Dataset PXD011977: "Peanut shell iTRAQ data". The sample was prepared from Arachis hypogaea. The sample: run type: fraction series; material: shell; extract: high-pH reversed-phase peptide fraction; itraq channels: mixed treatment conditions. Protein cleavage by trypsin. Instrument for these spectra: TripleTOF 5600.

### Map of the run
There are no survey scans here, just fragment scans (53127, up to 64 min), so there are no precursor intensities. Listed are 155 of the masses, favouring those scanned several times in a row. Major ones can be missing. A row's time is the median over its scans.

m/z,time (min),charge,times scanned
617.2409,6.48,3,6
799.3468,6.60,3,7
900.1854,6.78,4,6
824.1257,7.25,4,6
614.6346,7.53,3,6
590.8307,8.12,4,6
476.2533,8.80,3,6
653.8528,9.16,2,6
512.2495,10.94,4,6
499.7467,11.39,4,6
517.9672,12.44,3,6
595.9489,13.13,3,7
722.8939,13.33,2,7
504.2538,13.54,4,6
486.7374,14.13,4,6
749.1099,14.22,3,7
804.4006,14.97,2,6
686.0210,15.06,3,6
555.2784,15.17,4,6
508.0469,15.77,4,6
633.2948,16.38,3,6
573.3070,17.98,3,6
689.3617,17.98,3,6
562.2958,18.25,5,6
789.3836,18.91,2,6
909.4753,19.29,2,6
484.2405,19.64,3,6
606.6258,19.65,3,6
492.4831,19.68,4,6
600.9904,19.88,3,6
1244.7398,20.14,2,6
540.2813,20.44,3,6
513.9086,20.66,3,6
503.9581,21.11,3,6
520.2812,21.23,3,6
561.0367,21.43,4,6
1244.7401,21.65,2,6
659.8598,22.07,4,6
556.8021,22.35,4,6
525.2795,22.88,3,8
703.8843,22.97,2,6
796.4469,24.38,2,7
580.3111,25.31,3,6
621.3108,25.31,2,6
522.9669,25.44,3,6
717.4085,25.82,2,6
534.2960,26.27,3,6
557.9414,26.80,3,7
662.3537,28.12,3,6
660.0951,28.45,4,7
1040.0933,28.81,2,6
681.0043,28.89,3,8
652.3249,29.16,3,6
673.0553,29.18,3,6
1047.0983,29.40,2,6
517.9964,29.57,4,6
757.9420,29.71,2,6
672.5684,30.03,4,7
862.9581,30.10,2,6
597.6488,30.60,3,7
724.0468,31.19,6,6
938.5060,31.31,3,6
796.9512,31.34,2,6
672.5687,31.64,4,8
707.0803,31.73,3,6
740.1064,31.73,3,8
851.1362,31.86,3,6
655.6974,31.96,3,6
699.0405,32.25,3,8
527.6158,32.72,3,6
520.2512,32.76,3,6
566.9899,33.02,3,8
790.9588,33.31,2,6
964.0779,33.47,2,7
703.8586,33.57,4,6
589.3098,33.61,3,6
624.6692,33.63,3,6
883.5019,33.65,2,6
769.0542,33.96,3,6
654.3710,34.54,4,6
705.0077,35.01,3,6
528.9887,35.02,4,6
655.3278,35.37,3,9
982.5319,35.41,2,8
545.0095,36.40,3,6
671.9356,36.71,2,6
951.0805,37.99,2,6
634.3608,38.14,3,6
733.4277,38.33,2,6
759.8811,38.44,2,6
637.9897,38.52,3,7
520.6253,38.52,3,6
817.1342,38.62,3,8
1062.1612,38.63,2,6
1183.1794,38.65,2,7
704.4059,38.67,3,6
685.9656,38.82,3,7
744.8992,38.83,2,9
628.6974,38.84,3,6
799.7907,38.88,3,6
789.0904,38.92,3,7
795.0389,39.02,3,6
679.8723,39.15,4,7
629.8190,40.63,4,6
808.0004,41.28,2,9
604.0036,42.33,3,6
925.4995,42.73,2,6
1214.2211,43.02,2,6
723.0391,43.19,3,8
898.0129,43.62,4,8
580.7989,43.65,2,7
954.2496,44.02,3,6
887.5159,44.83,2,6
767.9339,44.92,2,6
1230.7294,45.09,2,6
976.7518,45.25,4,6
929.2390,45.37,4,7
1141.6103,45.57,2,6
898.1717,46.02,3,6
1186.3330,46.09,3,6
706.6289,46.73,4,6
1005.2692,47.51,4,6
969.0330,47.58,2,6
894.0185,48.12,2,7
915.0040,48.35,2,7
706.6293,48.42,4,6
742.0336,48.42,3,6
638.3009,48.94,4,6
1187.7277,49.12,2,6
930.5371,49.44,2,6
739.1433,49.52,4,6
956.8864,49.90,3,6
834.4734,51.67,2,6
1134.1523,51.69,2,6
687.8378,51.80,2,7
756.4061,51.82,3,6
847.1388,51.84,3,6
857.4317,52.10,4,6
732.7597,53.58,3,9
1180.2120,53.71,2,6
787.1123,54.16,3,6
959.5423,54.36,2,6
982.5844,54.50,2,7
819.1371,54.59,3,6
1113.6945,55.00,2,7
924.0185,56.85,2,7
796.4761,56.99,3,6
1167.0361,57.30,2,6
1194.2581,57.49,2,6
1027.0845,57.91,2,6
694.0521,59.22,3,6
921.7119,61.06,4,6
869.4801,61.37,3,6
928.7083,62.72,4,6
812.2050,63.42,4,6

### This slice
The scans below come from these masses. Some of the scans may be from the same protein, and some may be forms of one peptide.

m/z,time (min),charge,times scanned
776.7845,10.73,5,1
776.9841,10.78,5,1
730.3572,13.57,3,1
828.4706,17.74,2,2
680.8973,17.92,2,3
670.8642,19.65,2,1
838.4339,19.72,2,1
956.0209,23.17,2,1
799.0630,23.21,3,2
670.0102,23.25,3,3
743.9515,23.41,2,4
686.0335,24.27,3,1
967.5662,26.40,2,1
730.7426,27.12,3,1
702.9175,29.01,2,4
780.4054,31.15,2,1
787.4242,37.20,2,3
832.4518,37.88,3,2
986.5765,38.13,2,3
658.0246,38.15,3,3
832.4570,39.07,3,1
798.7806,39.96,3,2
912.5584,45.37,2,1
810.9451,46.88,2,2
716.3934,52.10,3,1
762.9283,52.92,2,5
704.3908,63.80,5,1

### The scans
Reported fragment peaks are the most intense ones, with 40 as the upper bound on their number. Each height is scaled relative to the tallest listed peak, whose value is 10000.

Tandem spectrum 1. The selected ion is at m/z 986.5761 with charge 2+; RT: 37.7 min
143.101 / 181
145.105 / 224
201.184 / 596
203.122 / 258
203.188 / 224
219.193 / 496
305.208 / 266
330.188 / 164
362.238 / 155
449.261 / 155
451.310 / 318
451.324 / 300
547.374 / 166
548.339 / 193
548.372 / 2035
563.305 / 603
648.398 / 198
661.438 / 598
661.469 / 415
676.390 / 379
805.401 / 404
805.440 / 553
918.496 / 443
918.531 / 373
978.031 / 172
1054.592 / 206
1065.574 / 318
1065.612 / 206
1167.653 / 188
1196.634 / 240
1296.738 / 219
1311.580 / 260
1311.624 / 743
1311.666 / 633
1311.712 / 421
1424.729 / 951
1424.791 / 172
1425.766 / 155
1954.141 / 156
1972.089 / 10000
Call: (+304.21)-GSNIELFMDIPK(+304.21) [near certain, 99%]
Source protein: glucan endo-1,3-beta-D-glucosidase (Ahy_B06g080309, A0A444YHM1)
Marked peaks: y2 (548.372), b10 (1424.729), b9 (1311.666), b3 (563.305), b5 (805.440), b4 (676.390), b6 (918.531), b7 (1065.574), y1 (451.324), b8 (1196.634), y8 (1296.738), y6 (1054.592), a4 (648.398), y7 (1167.653), p-NH3++ (978.031), b1 (362.238), b2 (449.261)

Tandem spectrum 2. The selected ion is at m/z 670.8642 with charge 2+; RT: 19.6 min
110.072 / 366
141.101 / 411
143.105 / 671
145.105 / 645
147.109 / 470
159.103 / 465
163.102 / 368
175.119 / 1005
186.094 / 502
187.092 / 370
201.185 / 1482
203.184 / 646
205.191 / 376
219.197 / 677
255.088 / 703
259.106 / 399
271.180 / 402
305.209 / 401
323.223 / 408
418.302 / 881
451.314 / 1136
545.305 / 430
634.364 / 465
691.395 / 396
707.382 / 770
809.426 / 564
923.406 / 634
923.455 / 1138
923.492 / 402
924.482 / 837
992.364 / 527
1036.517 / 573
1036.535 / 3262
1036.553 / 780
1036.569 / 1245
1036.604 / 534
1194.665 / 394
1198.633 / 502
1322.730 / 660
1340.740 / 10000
Call: (+304.21)-LSEGNFTLR [near certain, 98%]
Source protein: Signal recognition particle 54 kDa protein (Ahy_B05g074560, A0A444YZJ2)
Marked peaks: p (1340.740), y8 (923.455), y1 (175.119), b1 (418.302), y6 (707.382), b7-NH3 (1036.517), b3 (634.364), y2-NH3 (271.180), b4 (691.395)

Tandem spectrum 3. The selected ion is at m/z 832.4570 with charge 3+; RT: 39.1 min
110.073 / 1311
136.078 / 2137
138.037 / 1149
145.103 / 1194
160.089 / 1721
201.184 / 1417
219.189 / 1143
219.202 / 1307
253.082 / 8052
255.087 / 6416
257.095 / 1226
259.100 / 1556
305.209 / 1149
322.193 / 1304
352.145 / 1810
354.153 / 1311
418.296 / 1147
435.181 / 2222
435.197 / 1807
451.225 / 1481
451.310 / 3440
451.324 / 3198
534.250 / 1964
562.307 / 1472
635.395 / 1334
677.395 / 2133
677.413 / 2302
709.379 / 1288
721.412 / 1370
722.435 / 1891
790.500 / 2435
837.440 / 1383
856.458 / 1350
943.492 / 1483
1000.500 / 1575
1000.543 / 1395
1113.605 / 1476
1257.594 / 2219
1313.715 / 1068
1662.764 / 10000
Call: (+304.21)-AGEFFSEQGYSVVLPEK(+304.21) [near certain, 99%]
Source protein: Long-chain-fatty-acid--CoA ligase (Ahy_B05g078614, A0A444Z7I1)
Marked peaks: y1 (451.324), y4 (790.500), y3 (677.413), b9 (1257.594), imm(Y) (136.078), b6 (943.492), b3 (562.307), b5 (856.458), b4 (709.379)

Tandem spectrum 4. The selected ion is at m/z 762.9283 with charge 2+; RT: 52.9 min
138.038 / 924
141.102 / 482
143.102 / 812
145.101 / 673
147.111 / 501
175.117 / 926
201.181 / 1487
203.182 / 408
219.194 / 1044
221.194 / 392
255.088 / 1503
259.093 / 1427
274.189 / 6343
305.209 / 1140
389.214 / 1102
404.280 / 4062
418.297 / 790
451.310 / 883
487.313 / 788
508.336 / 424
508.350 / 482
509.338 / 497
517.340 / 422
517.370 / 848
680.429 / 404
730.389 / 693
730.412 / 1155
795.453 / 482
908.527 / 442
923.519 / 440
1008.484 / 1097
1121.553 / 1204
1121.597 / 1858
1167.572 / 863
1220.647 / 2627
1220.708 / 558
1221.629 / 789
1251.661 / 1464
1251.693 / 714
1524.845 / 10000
Call: (+304.21)-VIYDLIDDVR [near certain, 99%]
Source protein: Translation initiation factor IF-2, chloroplastic (Ahy_A07g036905, A0A445CHB0)
Marked peaks: y2 (274.189), b1 (404.280), y9 (1121.597), y6 (730.412), y3 (389.214), y8 (1008.484), y1 (175.117), b2 (517.370), b8 (1251.693), b4 (795.453), b5 (908.527), b3 (680.429)

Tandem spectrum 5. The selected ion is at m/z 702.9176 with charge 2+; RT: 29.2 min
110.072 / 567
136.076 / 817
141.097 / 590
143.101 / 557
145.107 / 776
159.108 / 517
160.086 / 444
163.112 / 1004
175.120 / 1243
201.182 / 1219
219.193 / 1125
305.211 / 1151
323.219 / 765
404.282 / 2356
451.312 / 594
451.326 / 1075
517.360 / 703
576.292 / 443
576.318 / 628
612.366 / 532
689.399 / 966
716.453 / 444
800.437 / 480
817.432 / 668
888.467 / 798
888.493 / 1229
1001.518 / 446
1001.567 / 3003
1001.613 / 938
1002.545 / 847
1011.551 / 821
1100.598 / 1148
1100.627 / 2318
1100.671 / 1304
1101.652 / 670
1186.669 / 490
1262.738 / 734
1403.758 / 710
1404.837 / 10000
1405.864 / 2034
Call: (+304.21)-VLAQLGGSISR [near certain, 99%]
Source protein: Signal recognition particle 54 kDa protein (Ahy_B05g074560, A0A444YZJ2)
Marked peaks: y10 (1001.567), b1 (404.282), y1 (175.120), y9 (888.493), tag ion (305.211), y7 (689.399), b2 (517.360), y6 (576.318), y8-NH3 (800.437), b4 (716.453)

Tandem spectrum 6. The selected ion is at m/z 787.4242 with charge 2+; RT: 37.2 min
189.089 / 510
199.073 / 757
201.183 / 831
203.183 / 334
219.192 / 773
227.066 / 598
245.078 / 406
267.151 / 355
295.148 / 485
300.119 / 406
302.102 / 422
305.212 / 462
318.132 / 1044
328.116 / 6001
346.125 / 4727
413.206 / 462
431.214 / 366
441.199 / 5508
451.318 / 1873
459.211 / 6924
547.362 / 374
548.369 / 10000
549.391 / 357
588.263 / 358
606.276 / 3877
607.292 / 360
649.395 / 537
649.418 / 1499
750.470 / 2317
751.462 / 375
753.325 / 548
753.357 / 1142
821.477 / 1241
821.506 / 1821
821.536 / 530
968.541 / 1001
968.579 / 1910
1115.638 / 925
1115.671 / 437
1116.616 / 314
Call: (+42.01)-SDTLFFATTPK(+304.21) [near certain, 99%]
Source protein: Methionine gamma-lyase (Ahy_B09g097316, A0A444XPF7)
Marked peaks: y2 (548.369), b4 (459.211), b3-H2O (328.116), b4-H2O (441.199), b3 (346.125), b5 (606.276), y4 (750.470), y6 (968.579), y1 (451.318), y5 (821.506), y3 (649.418), b6 (753.357), a3 (318.132), y7 (1115.638), b2-H2O (227.066), tag ion (305.212), b2 (245.078), a4 (431.214), b5-H2O (588.263)

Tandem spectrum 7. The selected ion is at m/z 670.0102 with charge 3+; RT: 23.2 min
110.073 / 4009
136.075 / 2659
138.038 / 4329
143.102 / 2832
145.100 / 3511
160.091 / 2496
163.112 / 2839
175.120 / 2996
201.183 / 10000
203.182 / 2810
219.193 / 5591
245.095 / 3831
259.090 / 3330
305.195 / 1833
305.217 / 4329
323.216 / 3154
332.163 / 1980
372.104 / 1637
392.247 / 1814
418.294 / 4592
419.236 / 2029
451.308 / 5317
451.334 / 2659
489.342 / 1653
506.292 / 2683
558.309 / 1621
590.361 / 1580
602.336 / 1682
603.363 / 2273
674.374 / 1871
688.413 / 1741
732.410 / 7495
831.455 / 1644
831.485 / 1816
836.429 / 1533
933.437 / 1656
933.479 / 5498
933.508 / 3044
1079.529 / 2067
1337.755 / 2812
Call: (+304.21)-IAGADVPM(+15.99)PYAANLER [near certain, 99%]
Source protein: Pyruvate dehydrogenase E1 component subunit beta (Ahy_B04g071998, A0A444ZM49)
Marked peaks: b5 (732.410), y8 (933.479), b1 (418.294), y1 (175.120), imm(Y) (136.075), int. PYA (332.163), b6 (831.485), y5 (602.336), b2 (489.342), y7 (836.429)

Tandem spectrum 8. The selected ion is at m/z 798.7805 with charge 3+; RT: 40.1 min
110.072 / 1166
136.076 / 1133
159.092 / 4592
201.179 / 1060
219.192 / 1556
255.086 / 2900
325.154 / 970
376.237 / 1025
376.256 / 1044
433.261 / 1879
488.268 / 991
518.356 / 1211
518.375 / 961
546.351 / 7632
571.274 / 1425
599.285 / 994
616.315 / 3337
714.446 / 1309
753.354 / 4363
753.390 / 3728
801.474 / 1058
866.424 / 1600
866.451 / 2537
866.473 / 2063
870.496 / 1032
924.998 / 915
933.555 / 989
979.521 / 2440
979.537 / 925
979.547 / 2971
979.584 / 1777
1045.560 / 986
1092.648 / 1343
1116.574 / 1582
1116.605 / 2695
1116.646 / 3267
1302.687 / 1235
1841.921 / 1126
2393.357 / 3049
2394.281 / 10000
Call: (+304.21)-AGLPASSIDWLLLHQANQR [near certain, 99%]
Source protein: beta-ketoacyl-[acyl-carrier-protein] synthase III (Ahy_A09g046709, A0A445BQK3)
Marked peaks: b3 (546.351), imm(W) (159.092), y6 (753.390), y5 (616.315), y8 (979.547), b9 (1116.605), y7 (866.451), int. PASSID (571.274), y9 (1092.648), b5 (714.446), b10 (1302.687), a3 (518.356), imm(H) (110.072), b6 (801.474), b1 (376.256), b7-H2O (870.496), y5-NH3 (599.285), y16++ (924.998)

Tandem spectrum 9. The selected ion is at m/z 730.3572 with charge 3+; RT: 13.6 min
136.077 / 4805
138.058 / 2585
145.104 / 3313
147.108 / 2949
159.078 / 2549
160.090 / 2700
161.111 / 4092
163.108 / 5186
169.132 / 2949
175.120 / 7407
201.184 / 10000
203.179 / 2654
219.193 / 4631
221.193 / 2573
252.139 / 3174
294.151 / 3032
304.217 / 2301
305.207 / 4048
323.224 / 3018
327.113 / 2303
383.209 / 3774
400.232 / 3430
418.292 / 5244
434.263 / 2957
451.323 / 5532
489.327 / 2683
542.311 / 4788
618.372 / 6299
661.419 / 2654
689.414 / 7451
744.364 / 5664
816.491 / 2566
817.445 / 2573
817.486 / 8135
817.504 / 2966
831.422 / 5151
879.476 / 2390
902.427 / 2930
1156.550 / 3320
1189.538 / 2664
Call: (+304.21)-IAEAQIAGDNASSDAAPQR [near certain, 99%]
Source protein: Transmembrane protein (Ahy_B07g087629, A0A444YCL1)
Marked peaks: b5 (817.486), b4 (689.414), y1 (175.120), b3 (618.372), y7 (744.364), b1 (418.292), y5 (542.311), y3-NH3 (383.209), y3 (400.232), y9 (902.427), b2 (489.327), a4 (661.419)

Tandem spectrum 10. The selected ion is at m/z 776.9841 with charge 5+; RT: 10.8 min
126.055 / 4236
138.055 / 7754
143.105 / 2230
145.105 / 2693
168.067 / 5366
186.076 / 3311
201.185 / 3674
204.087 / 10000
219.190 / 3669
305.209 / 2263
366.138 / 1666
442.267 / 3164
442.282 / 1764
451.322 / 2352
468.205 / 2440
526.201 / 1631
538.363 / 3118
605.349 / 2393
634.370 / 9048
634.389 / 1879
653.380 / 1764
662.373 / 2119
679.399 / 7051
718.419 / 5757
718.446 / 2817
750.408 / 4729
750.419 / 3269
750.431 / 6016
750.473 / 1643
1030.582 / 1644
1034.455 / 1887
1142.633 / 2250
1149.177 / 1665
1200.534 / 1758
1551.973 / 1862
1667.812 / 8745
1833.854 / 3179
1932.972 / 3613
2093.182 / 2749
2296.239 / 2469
Call: (+304.21)-TLDPAPATAHSDADPSVPPPSADNNNTTAPDSK(+304.21) as its M+1 isotope [long shot, 20%]; or (+304.21)-TLDPAPATAHSDADPSVPPPSADN(+0.98)NNTTAPDSK(+304.21) [long shot, 15%]; or (+304.21)-TLDPAPATAHSDADPSVPPPSADNN(+0.98)NTTAPDSK(+304.21) [long shot, 15%]; or (+304.21)-TLDPAPATAHSDADPSVPPPSADNNN(+0.98)TTAPDSK(+304.21) [long shot, 10%]; or other [toss-up, 40%]
Source protein: THO1-MOS11 C-terminal domain-containing protein (Ahy_B06g082135, A0A444YN04), if the peptide is right
Marked peaks (best match): b3 (634.370), b14 (1667.812), y4 (750.431), b17-H2O (1932.972), y1 (451.322), b9 (1142.633), y3 (653.380)

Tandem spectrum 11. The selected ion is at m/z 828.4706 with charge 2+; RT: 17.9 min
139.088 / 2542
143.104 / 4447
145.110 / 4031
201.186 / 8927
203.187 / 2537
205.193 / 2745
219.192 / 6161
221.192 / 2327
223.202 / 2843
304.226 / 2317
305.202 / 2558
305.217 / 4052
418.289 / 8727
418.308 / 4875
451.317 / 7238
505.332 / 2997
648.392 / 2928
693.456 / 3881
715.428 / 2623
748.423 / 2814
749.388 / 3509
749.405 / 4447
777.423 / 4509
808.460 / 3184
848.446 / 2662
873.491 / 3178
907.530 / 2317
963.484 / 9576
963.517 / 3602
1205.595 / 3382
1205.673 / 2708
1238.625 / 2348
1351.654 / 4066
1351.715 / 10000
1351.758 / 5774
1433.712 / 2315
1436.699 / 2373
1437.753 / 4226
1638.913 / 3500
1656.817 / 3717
Call: (+304.21)-LSEDVDLEK(+304.21) [near certain, 99%]
Source protein: Cell division cycle protein 48 (Ahy_A06g028577, A0A445CRD7)
Marked peaks: b6 (963.484), b1 (418.289), y1 (451.317), b4 (749.405), y3 (693.456), b8 (1205.595), y4 (808.460), b2 (505.332), b5 (848.446), y8 (1238.625), y5 (907.530)

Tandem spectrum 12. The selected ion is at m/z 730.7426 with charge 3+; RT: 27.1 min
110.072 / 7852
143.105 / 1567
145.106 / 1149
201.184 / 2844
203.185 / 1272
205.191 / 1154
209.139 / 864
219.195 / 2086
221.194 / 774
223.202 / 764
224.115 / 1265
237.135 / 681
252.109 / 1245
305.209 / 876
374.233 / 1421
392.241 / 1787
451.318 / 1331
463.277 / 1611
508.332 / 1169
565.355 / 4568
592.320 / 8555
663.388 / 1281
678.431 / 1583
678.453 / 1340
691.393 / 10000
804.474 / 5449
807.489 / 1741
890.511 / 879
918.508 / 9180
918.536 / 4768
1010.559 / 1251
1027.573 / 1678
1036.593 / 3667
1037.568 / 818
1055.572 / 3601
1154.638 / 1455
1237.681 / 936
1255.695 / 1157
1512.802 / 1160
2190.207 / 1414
Call: (+304.21)-SAEVINHVTQELGGK(+304.21) [near certain, 99%]
Source protein: Lactoylglutathione lyase (Ahy_A04g021207, A0A445DJL0)
Marked peaks: b4 (691.393), b6 (918.508), b3 (592.320), imm(H) (110.072), b5 (804.474), y3 (565.355), y7 (1036.593), b7 (1055.572), b1 (392.241), y5 (807.489), a7 (1027.573), b2 (463.277), b8 (1154.638), y4 (678.453), y1 (451.318), int. NH-CO (224.115), int. NH (252.109), y2 (508.332), b11 (1512.802), b9 (1255.695), b9-H2O (1237.681), tag ion (305.209), int. HV-CO (209.139), b7-H2O (1037.568), int. HV (237.135)

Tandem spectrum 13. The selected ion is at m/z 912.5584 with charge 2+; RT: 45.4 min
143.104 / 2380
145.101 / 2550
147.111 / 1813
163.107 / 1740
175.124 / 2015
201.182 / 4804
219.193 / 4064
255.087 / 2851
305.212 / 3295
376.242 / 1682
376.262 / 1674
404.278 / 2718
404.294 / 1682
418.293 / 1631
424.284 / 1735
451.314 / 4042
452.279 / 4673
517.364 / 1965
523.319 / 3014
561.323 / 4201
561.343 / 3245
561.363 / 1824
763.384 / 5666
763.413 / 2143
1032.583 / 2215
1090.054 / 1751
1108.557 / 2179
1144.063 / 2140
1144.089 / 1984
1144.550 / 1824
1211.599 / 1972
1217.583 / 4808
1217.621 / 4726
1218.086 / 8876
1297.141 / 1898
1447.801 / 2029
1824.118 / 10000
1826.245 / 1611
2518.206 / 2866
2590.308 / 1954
Call: (+304.21)-VIESLGEVLEK(+304.21) [very likely, 90%]
Source protein: Translation initiation factor IF-2, chloroplastic (Ahy_A07g036905, A0A445CHB0)
Marked peaks: y5-H2O++ (452.279), y1 (451.314), tag ion (305.212), b1 (404.278), b7 (1032.583), b2 (517.364)

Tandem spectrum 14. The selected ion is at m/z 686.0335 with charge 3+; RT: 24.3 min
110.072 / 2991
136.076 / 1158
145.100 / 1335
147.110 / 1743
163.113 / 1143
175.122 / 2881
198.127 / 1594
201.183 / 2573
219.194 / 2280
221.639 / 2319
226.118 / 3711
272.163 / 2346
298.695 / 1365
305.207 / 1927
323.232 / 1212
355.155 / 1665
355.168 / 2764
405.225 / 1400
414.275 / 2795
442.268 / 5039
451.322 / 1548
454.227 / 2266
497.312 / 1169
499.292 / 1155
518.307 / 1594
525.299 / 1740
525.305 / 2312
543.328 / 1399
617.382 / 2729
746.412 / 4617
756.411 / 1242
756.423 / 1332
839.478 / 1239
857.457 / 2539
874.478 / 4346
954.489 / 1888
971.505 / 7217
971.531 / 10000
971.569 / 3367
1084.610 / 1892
Call: (+304.21)-HTVNTDLPQEVLMVR [near certain, 99%]
Source protein: Uncharacterized protein (Ahy_A05g021782, A0A445CYB3)
Marked peaks: y8 (971.531), b1 (442.268), y6 (746.412), y7 (874.478), int. PQ (226.118), imm(H) (110.072), y1 (175.122), a1 (414.275), y5 (617.382), y7-NH3 (857.457), b2++ (272.163), b1++ (221.639), b2-H2O (525.305), int. DLPQ (454.227), y9 (1084.610), b6-H2O (954.489), y4 (518.307), y3 (405.225), b2 (543.328), b4 (756.423), b5-H2O (839.478)

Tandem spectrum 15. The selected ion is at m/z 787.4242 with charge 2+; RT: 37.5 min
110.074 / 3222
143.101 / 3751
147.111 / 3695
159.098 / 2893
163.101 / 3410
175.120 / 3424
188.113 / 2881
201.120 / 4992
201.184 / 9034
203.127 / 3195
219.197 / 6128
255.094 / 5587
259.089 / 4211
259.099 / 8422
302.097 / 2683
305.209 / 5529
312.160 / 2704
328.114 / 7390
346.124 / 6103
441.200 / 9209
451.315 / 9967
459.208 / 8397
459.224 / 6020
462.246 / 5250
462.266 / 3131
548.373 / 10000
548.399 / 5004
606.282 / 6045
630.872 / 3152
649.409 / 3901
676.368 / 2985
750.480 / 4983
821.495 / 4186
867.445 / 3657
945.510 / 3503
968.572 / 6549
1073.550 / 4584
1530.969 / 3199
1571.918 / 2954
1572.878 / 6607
The same precursor as scan 6 and at about the same time. Recurring here: scan 6's b4, b5, y1, y2, y3, y4, y5 and y6.
Call: (+42.01)-SDTLFFATTPK(+304.21) [near certain, 99%]
Source protein: Methionine gamma-lyase (Ahy_B09g097316, A0A444XPF7)
Marked peaks: y2 (548.373), y1 (451.315), b4-H2O (441.200), b4 (459.208), b3-H2O (328.114), y6 (968.572), b3 (346.124), b5 (606.282), y4 (750.480), y5 (821.495), y3 (649.409)

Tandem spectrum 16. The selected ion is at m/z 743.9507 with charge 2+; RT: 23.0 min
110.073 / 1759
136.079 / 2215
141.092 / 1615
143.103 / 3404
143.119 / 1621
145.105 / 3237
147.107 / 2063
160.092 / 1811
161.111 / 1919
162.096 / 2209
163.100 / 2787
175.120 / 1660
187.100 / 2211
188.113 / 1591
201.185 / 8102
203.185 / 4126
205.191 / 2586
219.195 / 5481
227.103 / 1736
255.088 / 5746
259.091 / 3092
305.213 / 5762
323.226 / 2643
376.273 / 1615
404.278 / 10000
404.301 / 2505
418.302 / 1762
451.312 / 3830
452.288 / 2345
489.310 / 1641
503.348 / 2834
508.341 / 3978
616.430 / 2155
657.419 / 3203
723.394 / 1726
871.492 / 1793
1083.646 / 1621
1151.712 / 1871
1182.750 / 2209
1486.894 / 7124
Call: (+304.21)-VVLTFDGK(+304.21) [very likely, 95%]
Source protein: Cyanate hydratase (CYN, A0A445C6Z5)
Marked peaks: b1 (404.278), tag ion (305.213), y2 (508.341), y1 (451.312), b2 (503.348), b3 (616.430), y5 (871.492), y7 (1083.646)

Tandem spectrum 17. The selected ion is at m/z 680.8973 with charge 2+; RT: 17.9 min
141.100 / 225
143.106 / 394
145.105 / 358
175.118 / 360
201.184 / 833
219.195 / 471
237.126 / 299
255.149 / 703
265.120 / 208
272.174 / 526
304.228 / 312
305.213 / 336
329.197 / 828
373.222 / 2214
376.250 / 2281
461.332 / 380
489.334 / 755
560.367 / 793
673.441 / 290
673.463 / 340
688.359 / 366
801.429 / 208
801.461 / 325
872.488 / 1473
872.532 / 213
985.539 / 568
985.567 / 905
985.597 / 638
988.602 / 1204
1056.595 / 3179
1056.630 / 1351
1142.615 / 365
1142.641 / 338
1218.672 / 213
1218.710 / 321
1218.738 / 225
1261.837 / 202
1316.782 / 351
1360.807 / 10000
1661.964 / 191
Call: (+304.21)-AIALTVDTPR [near certain, 99%]
Source protein: (S)-2-hydroxy-acid oxidase (Ahy_A07g036955, A0A445CHH2)
Marked peaks: p (1360.807), b1 (376.250), y3 (373.222), y8 (872.488), b7 (988.602), y9 (985.567), b3 (560.367), b2 (489.334), y2-NH3 (255.149), y2 (272.174), a2 (461.332), y6 (688.359), y1 (175.118), b4 (673.463), tag ion (305.213), y7 (801.461)

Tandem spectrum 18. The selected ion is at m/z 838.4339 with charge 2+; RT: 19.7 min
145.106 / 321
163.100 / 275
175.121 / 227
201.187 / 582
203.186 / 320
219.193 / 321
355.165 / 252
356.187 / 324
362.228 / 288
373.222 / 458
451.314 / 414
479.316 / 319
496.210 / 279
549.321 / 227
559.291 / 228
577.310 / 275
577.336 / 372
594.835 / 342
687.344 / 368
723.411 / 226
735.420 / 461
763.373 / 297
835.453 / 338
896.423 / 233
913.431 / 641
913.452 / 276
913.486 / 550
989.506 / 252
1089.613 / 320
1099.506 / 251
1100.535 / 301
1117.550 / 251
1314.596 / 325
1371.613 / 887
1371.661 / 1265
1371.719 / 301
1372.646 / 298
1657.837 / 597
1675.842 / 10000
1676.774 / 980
Call: (+304.21)-GSQWPEQWPTR [near certain, 99%]
Source protein: Methyltransferase (Ahy_A10g048378, A0A445B4Z9)
Marked peaks: p (1675.842), y3 (373.222), b3 (577.336), y5 (687.344), y10 (1314.596), y3-NH3 (356.187), b7-NH3 (1100.535), b1 (362.228), y7 (913.452), b6 (989.506), b7 (1117.550), y7-NH3 (896.423), y4 (559.291), y1 (175.121), a3 (549.321)

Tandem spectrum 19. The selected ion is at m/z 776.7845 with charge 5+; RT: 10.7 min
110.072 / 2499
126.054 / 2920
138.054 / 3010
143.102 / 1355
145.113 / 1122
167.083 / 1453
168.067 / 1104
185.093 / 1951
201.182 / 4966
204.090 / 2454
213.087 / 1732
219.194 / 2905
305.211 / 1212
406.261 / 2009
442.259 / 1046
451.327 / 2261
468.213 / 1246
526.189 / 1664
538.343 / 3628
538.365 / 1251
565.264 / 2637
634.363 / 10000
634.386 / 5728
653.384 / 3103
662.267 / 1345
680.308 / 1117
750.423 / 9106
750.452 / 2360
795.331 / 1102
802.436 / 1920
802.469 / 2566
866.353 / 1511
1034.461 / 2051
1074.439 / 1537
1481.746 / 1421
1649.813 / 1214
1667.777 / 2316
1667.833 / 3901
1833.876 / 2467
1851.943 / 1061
Call: (+304.21)-TLDPAPATAHSDADPSVPPPSADNNNTTAPDSK(+304.21) [very likely, 90%]
Source protein: THO1-MOS11 C-terminal domain-containing protein (Ahy_B06g082135, A0A444YN04)
Marked peaks: b3 (634.363), y4 (750.423), b14 (1667.833), y2 (538.343), y3 (653.384), int. PPPSAD (565.264), b5 (802.469), imm(H) (110.072), b16-H2O (1833.876), y1 (451.327), b1 (406.261), int. PS (185.093), int. DP (213.087), int. PS-H2O (167.083), b12 (1481.746), int. PPSAD (468.213), b14-H2O (1649.813), tag ion (305.211)

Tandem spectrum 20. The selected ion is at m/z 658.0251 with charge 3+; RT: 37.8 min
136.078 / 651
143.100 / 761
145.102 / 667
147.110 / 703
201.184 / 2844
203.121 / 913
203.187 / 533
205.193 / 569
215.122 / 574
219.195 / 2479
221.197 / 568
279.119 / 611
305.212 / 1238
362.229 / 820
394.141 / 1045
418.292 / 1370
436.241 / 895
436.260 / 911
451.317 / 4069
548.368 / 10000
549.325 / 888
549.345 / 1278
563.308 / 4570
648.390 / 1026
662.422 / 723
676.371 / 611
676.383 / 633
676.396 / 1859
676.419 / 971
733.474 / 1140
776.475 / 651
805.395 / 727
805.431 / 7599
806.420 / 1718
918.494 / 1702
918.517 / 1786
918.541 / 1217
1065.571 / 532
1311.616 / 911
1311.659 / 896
Same neutral mass as scan 1, in a different charge state and at about the same time. Shared peaks include that scan's b3, b4, b5, b6, b7, b9, y1 and y2.
Call: (+304.21)-GSNIELFMDIPK(+304.21) [near certain, 99%]
Source protein: glucan endo-1,3-beta-D-glucosidase (Ahy_B06g080309, A0A444YHM1)
Marked peaks: y2 (548.368), b5 (805.431), b3 (563.308), y1 (451.317), b4 (676.396), b6 (918.517), tag ion (305.212), int. FMD (394.141), b9 (1311.659), b1 (362.229), y4 (776.475), b7 (1065.571)

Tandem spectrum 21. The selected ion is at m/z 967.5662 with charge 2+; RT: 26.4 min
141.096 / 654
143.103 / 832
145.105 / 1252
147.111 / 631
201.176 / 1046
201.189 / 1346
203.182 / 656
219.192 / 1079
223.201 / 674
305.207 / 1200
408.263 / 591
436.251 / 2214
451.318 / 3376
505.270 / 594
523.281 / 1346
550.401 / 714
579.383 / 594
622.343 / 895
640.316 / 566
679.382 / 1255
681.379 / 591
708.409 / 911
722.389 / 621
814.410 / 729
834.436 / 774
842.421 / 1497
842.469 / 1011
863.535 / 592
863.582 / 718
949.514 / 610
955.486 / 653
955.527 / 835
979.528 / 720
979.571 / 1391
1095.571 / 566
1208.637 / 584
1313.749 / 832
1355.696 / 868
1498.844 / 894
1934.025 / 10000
Call: (+304.21)-MSVGYIGTLEQK(+304.21) [near certain, 99%]
Source protein: Methionine gamma-lyase (Ahy_B09g097316, A0A444XPF7)
Marked peaks: y1 (451.318), b1 (436.251), y6 (979.571), b2 (523.281), b4 (679.382), y3 (708.409), b3 (622.343), y11 (1498.844), b10 (1355.696), b6 (955.527), b2-H2O (505.270), y2 (579.383), a1 (408.263), b8-H2O (1095.571)

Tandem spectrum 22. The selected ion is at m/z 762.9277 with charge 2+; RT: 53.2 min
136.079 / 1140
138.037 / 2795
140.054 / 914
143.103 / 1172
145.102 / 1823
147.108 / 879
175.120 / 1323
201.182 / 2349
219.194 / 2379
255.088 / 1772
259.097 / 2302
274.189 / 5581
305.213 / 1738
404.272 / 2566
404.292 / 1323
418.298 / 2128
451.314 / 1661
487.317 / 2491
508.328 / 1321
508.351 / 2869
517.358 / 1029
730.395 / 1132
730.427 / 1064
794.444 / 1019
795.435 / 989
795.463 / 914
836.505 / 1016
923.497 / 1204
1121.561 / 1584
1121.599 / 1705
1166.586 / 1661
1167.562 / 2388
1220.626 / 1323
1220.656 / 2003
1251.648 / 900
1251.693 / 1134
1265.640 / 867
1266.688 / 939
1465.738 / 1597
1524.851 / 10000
The same precursor as scan 4 and at about the same time. The peaks in common include scan 4's b2, b4, b8, y1, y2, y6 and y9.
Call: (+304.21)-VIYDLIDDVR [near certain, 99%]
Source protein: Translation initiation factor IF-2, chloroplastic (Ahy_A07g036905, A0A445CHB0)
Marked peaks: y2 (274.189), tag ion (305.213), y9 (1121.599), y1 (175.120), imm(Y) (136.079), b8 (1251.693), y6 (730.395), b2 (517.358), b4 (795.463)

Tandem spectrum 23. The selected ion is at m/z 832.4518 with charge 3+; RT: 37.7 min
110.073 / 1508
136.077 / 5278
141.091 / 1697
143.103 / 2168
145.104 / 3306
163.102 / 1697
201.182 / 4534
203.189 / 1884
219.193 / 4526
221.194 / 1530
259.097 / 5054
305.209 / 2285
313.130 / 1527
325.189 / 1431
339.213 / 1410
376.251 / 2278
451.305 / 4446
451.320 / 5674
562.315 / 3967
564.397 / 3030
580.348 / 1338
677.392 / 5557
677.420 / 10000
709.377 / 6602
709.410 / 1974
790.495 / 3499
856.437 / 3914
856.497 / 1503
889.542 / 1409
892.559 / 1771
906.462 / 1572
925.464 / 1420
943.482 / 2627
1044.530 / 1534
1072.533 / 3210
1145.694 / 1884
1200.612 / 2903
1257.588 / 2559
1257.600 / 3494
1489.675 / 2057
Same precursor as scan 3. The peaks in common include that scan's b3, b4, b6, b9, y1, y3 and y4.
Call: (+304.21)-AGEFFSEQGYSVVLPEK(+304.21) [near certain, 99%]
Source protein: Long-chain-fatty-acid--CoA ligase (Ahy_B05g078614, A0A444Z7I1)
Marked peaks: y3 (677.420), b4 (709.377), y1 (451.320), imm(Y) (136.077), b3 (562.315), b5 (856.437), y4 (790.495), b9 (1257.600), b7 (1072.533), b6 (943.482), b1 (376.251), b11-H2O (1489.675), a7 (1044.530), b6-H2O (925.464), y3++ (339.213)

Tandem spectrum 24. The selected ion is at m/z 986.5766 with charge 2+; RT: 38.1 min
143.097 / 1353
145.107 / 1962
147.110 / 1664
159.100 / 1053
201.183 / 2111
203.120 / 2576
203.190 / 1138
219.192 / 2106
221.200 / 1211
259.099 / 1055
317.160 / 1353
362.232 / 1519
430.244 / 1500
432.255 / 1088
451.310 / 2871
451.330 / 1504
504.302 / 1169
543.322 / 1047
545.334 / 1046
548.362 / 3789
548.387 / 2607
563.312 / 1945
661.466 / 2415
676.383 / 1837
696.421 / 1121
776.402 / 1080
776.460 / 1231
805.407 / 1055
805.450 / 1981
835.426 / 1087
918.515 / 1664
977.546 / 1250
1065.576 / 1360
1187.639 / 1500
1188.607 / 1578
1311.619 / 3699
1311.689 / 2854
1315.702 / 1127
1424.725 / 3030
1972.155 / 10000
Same precursor as scan 1 and at about the same time. Recurring here: that scan's b1, b3, b4, b5, b6, b7, b10 and y2.
Call: (+304.21)-GSNIELFMDIPK(+304.21) [near certain, 99%]
Source protein: glucan endo-1,3-beta-D-glucosidase (Ahy_B06g080309, A0A444YHM1)
Marked peaks: y2 (548.362), b9 (1311.619), b10 (1424.725), y1 (451.310), y3 (661.466), b5 (805.450), b3 (563.312), b4 (676.383), b6 (918.515), b1 (362.232), b7 (1065.576), p-H2O++ (977.546)

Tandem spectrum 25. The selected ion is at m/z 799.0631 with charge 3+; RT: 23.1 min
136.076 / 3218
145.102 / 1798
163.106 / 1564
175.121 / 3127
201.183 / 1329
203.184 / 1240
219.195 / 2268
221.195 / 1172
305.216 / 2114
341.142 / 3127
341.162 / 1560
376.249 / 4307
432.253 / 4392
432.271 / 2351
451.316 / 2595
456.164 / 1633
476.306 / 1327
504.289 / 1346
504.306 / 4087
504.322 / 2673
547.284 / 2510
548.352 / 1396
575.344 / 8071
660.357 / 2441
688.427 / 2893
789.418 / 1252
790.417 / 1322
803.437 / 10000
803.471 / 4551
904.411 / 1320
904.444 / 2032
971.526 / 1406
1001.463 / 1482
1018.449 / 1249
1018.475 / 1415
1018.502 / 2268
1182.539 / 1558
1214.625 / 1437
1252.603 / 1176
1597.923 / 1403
Call: (+304.21)-AQAIDPAGDAYNDEIDASVR [near certain, 99%]
Source protein: Uncharacterized protein (Ahy_B03g062459, A0A444ZUC3)
Marked peaks: b3 (575.344), b5 (803.471), y4 (432.253), b1 (376.249), b2 (504.306), imm(Y) (136.076), y1 (175.121), b4 (688.427), y5 (547.284), y6 (660.357), y8 (904.444), y9-NH3 (1001.463), b10 (1214.625), y9 (1018.475), a2 (476.306), y7 (789.418), y11 (1252.603)

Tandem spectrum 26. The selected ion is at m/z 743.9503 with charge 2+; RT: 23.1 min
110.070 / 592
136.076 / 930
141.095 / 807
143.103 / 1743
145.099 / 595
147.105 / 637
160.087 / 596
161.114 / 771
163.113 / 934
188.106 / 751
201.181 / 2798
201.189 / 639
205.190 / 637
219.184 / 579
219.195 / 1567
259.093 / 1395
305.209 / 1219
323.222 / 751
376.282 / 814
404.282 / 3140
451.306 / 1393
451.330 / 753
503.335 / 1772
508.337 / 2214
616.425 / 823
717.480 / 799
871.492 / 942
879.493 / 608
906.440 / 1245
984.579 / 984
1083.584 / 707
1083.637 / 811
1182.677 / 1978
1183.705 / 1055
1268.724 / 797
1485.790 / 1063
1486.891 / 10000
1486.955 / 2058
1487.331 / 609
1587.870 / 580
Same precursor as scan 16 and at about the same time. The peaks in common include that scan's b1, b3, y2, y5 and y7.
Call: (+304.21)-VVLTFDGK(+304.21) [near certain, 99%]
Source protein: Cyanate hydratase (CYN, A0A445C6Z5)
Marked peaks: b1 (404.282), y2 (508.337), y6 (984.579), y5 (871.492), b3 (616.425), a1 (376.282), y7 (1083.637), b4 (717.480)

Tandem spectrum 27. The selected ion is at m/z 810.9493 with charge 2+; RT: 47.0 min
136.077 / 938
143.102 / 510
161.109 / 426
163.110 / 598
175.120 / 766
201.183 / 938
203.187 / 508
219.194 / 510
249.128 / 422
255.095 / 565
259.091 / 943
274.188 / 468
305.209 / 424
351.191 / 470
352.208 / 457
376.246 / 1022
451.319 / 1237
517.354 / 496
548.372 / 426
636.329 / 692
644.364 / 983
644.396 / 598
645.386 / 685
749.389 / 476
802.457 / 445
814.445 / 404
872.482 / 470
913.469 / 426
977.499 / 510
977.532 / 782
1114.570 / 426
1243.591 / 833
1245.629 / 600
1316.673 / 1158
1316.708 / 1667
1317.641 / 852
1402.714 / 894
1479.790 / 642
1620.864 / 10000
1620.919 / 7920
Call: (+304.21)-AMELIDQLEVR [very likely, 90%]
Source protein: anthranilate synthase (Ahy_B09g099660, A0A444XUC6)
Marked peaks: b1 (376.246), y5 (644.364), b6 (977.532), y1 (175.120), b3 (636.329), y10 (1245.629), y7 (872.482), y2 (274.188), tag ion (305.209)

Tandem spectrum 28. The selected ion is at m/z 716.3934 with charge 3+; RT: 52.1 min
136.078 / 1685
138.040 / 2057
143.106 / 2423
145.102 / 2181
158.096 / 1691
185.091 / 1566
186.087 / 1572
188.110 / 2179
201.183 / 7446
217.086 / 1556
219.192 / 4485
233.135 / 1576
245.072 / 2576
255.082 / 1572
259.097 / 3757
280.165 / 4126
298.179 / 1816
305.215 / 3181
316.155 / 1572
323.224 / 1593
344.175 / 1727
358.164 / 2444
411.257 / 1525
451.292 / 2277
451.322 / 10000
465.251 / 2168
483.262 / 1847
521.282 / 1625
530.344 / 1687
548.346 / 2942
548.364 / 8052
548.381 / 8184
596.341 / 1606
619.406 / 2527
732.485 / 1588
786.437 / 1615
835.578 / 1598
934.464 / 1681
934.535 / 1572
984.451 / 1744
Call: NAPSIIFIDEIDSIAPK(+304.21) [near certain, 99%]
Source protein: Cell division cycle protein 48 (Ahy_A06g028577, A0A445CRD7)
Marked peaks: y1 (451.322), y2 (548.364), y3 (619.406), b5-H2O (465.251), b5 (483.262), b6 (596.341), y4 (732.485), b2 (186.087), y6 (934.535), int. PSII (411.257)

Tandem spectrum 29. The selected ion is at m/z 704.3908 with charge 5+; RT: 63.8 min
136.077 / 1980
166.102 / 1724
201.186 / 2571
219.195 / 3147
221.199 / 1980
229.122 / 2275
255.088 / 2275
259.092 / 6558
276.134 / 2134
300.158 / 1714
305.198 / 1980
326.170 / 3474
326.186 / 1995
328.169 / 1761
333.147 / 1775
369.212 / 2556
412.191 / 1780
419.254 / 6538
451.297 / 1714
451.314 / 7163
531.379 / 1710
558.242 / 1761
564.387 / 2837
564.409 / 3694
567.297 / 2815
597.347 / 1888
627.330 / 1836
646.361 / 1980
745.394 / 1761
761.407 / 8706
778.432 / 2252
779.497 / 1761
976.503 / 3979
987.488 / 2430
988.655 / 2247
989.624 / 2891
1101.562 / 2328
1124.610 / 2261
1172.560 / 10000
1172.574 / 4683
Call: (+304.21)-NLNDPENAIIGAFAGALTGAITTPLDVIK(+304.21) [very likely, 90%]
Source protein: S-adenosylmethionine carrier 1 (Ahy_B03g063535, A0A444ZXY0)
Marked peaks: b4 (761.407), y1 (451.314), b1 (419.254), b8 (1172.574), y2 (564.409), int. PLD (326.170), b6 (987.488), b7 (1101.562), int. GAF (276.134)

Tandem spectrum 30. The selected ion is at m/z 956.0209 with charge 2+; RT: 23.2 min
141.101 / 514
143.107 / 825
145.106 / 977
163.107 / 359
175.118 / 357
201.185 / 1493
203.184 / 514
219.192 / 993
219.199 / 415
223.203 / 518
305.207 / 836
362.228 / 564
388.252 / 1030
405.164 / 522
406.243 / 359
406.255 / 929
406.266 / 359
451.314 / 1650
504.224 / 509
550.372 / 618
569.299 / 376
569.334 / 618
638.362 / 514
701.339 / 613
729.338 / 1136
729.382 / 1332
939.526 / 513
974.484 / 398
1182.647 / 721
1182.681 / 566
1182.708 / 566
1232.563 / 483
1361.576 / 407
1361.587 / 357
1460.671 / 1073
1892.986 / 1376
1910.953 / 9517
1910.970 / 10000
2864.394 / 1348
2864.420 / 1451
Call: (+304.21)-TYC(+57.02)PFC(+57.02)VEVK(+304.21) [likely, 80%]; or other [long shot, 20%]
Source protein: Glutaredoxin (Ahy_A06g029944, A0A445CUP0), if the peptide is right
Marked peaks: y1 (451.314), b3 (729.338), b9 (1460.671), y7 (1182.647), b2 (569.334), b7 (1232.563), b1 (406.266), b8 (1361.587)

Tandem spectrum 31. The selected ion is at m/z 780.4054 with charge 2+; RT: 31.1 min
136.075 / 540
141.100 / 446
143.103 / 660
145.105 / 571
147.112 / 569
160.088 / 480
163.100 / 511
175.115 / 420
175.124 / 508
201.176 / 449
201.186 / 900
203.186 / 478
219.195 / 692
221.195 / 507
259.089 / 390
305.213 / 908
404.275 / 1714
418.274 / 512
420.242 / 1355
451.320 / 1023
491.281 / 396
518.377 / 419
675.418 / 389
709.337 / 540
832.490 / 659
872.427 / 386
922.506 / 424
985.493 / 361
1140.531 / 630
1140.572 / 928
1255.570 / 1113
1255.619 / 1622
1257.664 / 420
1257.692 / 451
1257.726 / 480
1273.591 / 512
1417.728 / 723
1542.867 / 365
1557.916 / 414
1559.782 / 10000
Call: (+304.21)-DMSAYLASIER [very likely, 90%]
Source protein: DM2 domain-containing protein (Ahy_A01g002375, A0A445EQL8)
Marked peaks: b1 (420.242), y10 (1140.572), tag ion (305.213), imm(Y) (136.075), b4 (709.337), y8 (922.506), b5 (872.427), b6 (985.493)

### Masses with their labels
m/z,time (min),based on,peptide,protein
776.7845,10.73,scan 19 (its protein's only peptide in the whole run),(+304.21)-TLDPAPATAHSDADPSVPPPSADNNNTTAPDSK(+304.21),THO1-MOS11 C-terminal domain-containing protein (A0A444YN04) (rests on one peptide)
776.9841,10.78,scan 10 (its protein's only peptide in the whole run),(+304.21)-TLDPAPATAHSDADPSVPPPSADNNNTTAPDSK(+304.21) as its M+1 isotope (only a guess),"THO1-MOS11 C-terminal domain-containing protein (A0A444YN04), if the peptide is right (rests on one peptide)"
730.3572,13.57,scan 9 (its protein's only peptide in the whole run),(+304.21)-IAEAQIAGDNASSDAAPQR,Transmembrane protein (A0A444YCL1) (rests on one peptide)
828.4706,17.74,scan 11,(+304.21)-LSEDVDLEK(+304.21),Cell division cycle protein 48 (A0A445CRD7)
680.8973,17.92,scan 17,(+304.21)-AIALTVDTPR,(S)-2-hydroxy-acid oxidase (A0A445CHH2)
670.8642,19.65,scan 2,(+304.21)-LSEGNFTLR,Signal recognition particle 54 kDa protein (A0A444YZJ2)
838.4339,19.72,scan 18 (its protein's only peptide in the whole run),(+304.21)-GSQWPEQWPTR,Methyltransferase (A0A445B4Z9) (rests on one peptide)
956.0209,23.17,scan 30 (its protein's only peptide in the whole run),(+304.21)-TYC(+57.02)PFC(+57.02)VEVK(+304.21) (uncertain),"Glutaredoxin (A0A445CUP0), if the peptide is right (rests on one peptide)"
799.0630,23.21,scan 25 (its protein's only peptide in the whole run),(+304.21)-AQAIDPAGDAYNDEIDASVR,Uncharacterized protein (A0A444ZUC3) (rests on one peptide)
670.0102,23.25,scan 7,(+304.21)-IAGADVPM(+15.99)PYAANLER,Pyruvate dehydrogenase E1 component subunit beta (A0A444ZM49)
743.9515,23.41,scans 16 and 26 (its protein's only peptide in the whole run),(+304.21)-VVLTFDGK(+304.21),CYN (rests on one peptide)
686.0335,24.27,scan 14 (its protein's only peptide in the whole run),(+304.21)-HTVNTDLPQEVLMVR,Uncharacterized protein (A0A445CYB3) (rests on one peptide)
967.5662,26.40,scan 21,(+304.21)-MSVGYIGTLEQK(+304.21),Methionine gamma-lyase (A0A444XPF7)
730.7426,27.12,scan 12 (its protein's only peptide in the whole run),(+304.21)-SAEVINHVTQELGGK(+304.21),Lactoylglutathione lyase (A0A445DJL0) (rests on one peptide)
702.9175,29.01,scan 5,(+304.21)-VLAQLGGSISR,Signal recognition particle 54 kDa protein (A0A444YZJ2)
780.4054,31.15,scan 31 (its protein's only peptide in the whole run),(+304.21)-DMSAYLASIER,DM2 domain-containing protein (A0A445EQL8) (rests on one peptide)
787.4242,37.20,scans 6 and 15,(+42.01)-SDTLFFATTPK(+304.21),Methionine gamma-lyase (A0A444XPF7)
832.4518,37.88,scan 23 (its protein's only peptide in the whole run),(+304.21)-AGEFFSEQGYSVVLPEK(+304.21),Long-chain-fatty-acid--CoA ligase (A0A444Z7I1) (rests on one peptide)
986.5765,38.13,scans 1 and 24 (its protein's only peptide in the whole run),(+304.21)-GSNIELFMDIPK(+304.21),"glucan endo-1,3-beta-D-glucosidase (A0A444YHM1) (rests on one peptide)"
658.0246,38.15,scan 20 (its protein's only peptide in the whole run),(+304.21)-GSNIELFMDIPK(+304.21),"glucan endo-1,3-beta-D-glucosidase (A0A444YHM1) (rests on one peptide)"
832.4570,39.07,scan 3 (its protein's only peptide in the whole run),(+304.21)-AGEFFSEQGYSVVLPEK(+304.21),Long-chain-fatty-acid--CoA ligase (A0A444Z7I1) (rests on one peptide)
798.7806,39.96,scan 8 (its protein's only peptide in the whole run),(+304.21)-AGLPASSIDWLLLHQANQR,beta-ketoacyl-[acyl-carrier-protein] synthase III (A0A445BQK3) (rests on one peptide)
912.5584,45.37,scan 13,(+304.21)-VIESLGEVLEK(+304.21),"Translation initiation factor IF-2, chloroplastic (A0A445CHB0)"
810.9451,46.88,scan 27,(+304.21)-AMELIDQLEVR,anthranilate synthase (A0A444XUC6)
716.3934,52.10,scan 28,NAPSIIFIDEIDSIAPK(+304.21),Cell division cycle protein 48 (A0A445CRD7)
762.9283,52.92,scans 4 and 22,(+304.21)-VIYDLIDDVR,"Translation initiation factor IF-2, chloroplastic (A0A445CHB0)"
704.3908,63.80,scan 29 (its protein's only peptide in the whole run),(+304.21)-NLNDPENAIIGAFAGALTGAITTPLDVIK(+304.21),S-adenosylmethionine carrier 1 (A0A444ZXY0) (rests on one peptide)

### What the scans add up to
- Scans 2 and 5: 2 peptides of Signal recognition particle 54 kDa protein (Ahy_B05g074560, A0A444YZJ2). These scans cover residues 2-12 and 323-331 of its 464 residues.
- Scans 4, 13 and 22: 2 peptides of Translation initiation factor IF-2, chloroplastic (Ahy_A07g036905, A0A445CHB0). These scans cover residues 147-157 and 883-892 of its 1017 residues.
- Scans 6, 15 and 21: 2 peptides of Methionine gamma-lyase (Ahy_B09g097316, A0A444XPF7). These scans cover residues 2-12 and 412-423 of its 442 residues.
- Scans 11 and 28: 2 peptides of Cell division cycle protein 48 (Ahy_A06g028577, A0A445CRD7). These scans cover residues 311-327 and 405-413 of its 817 residues.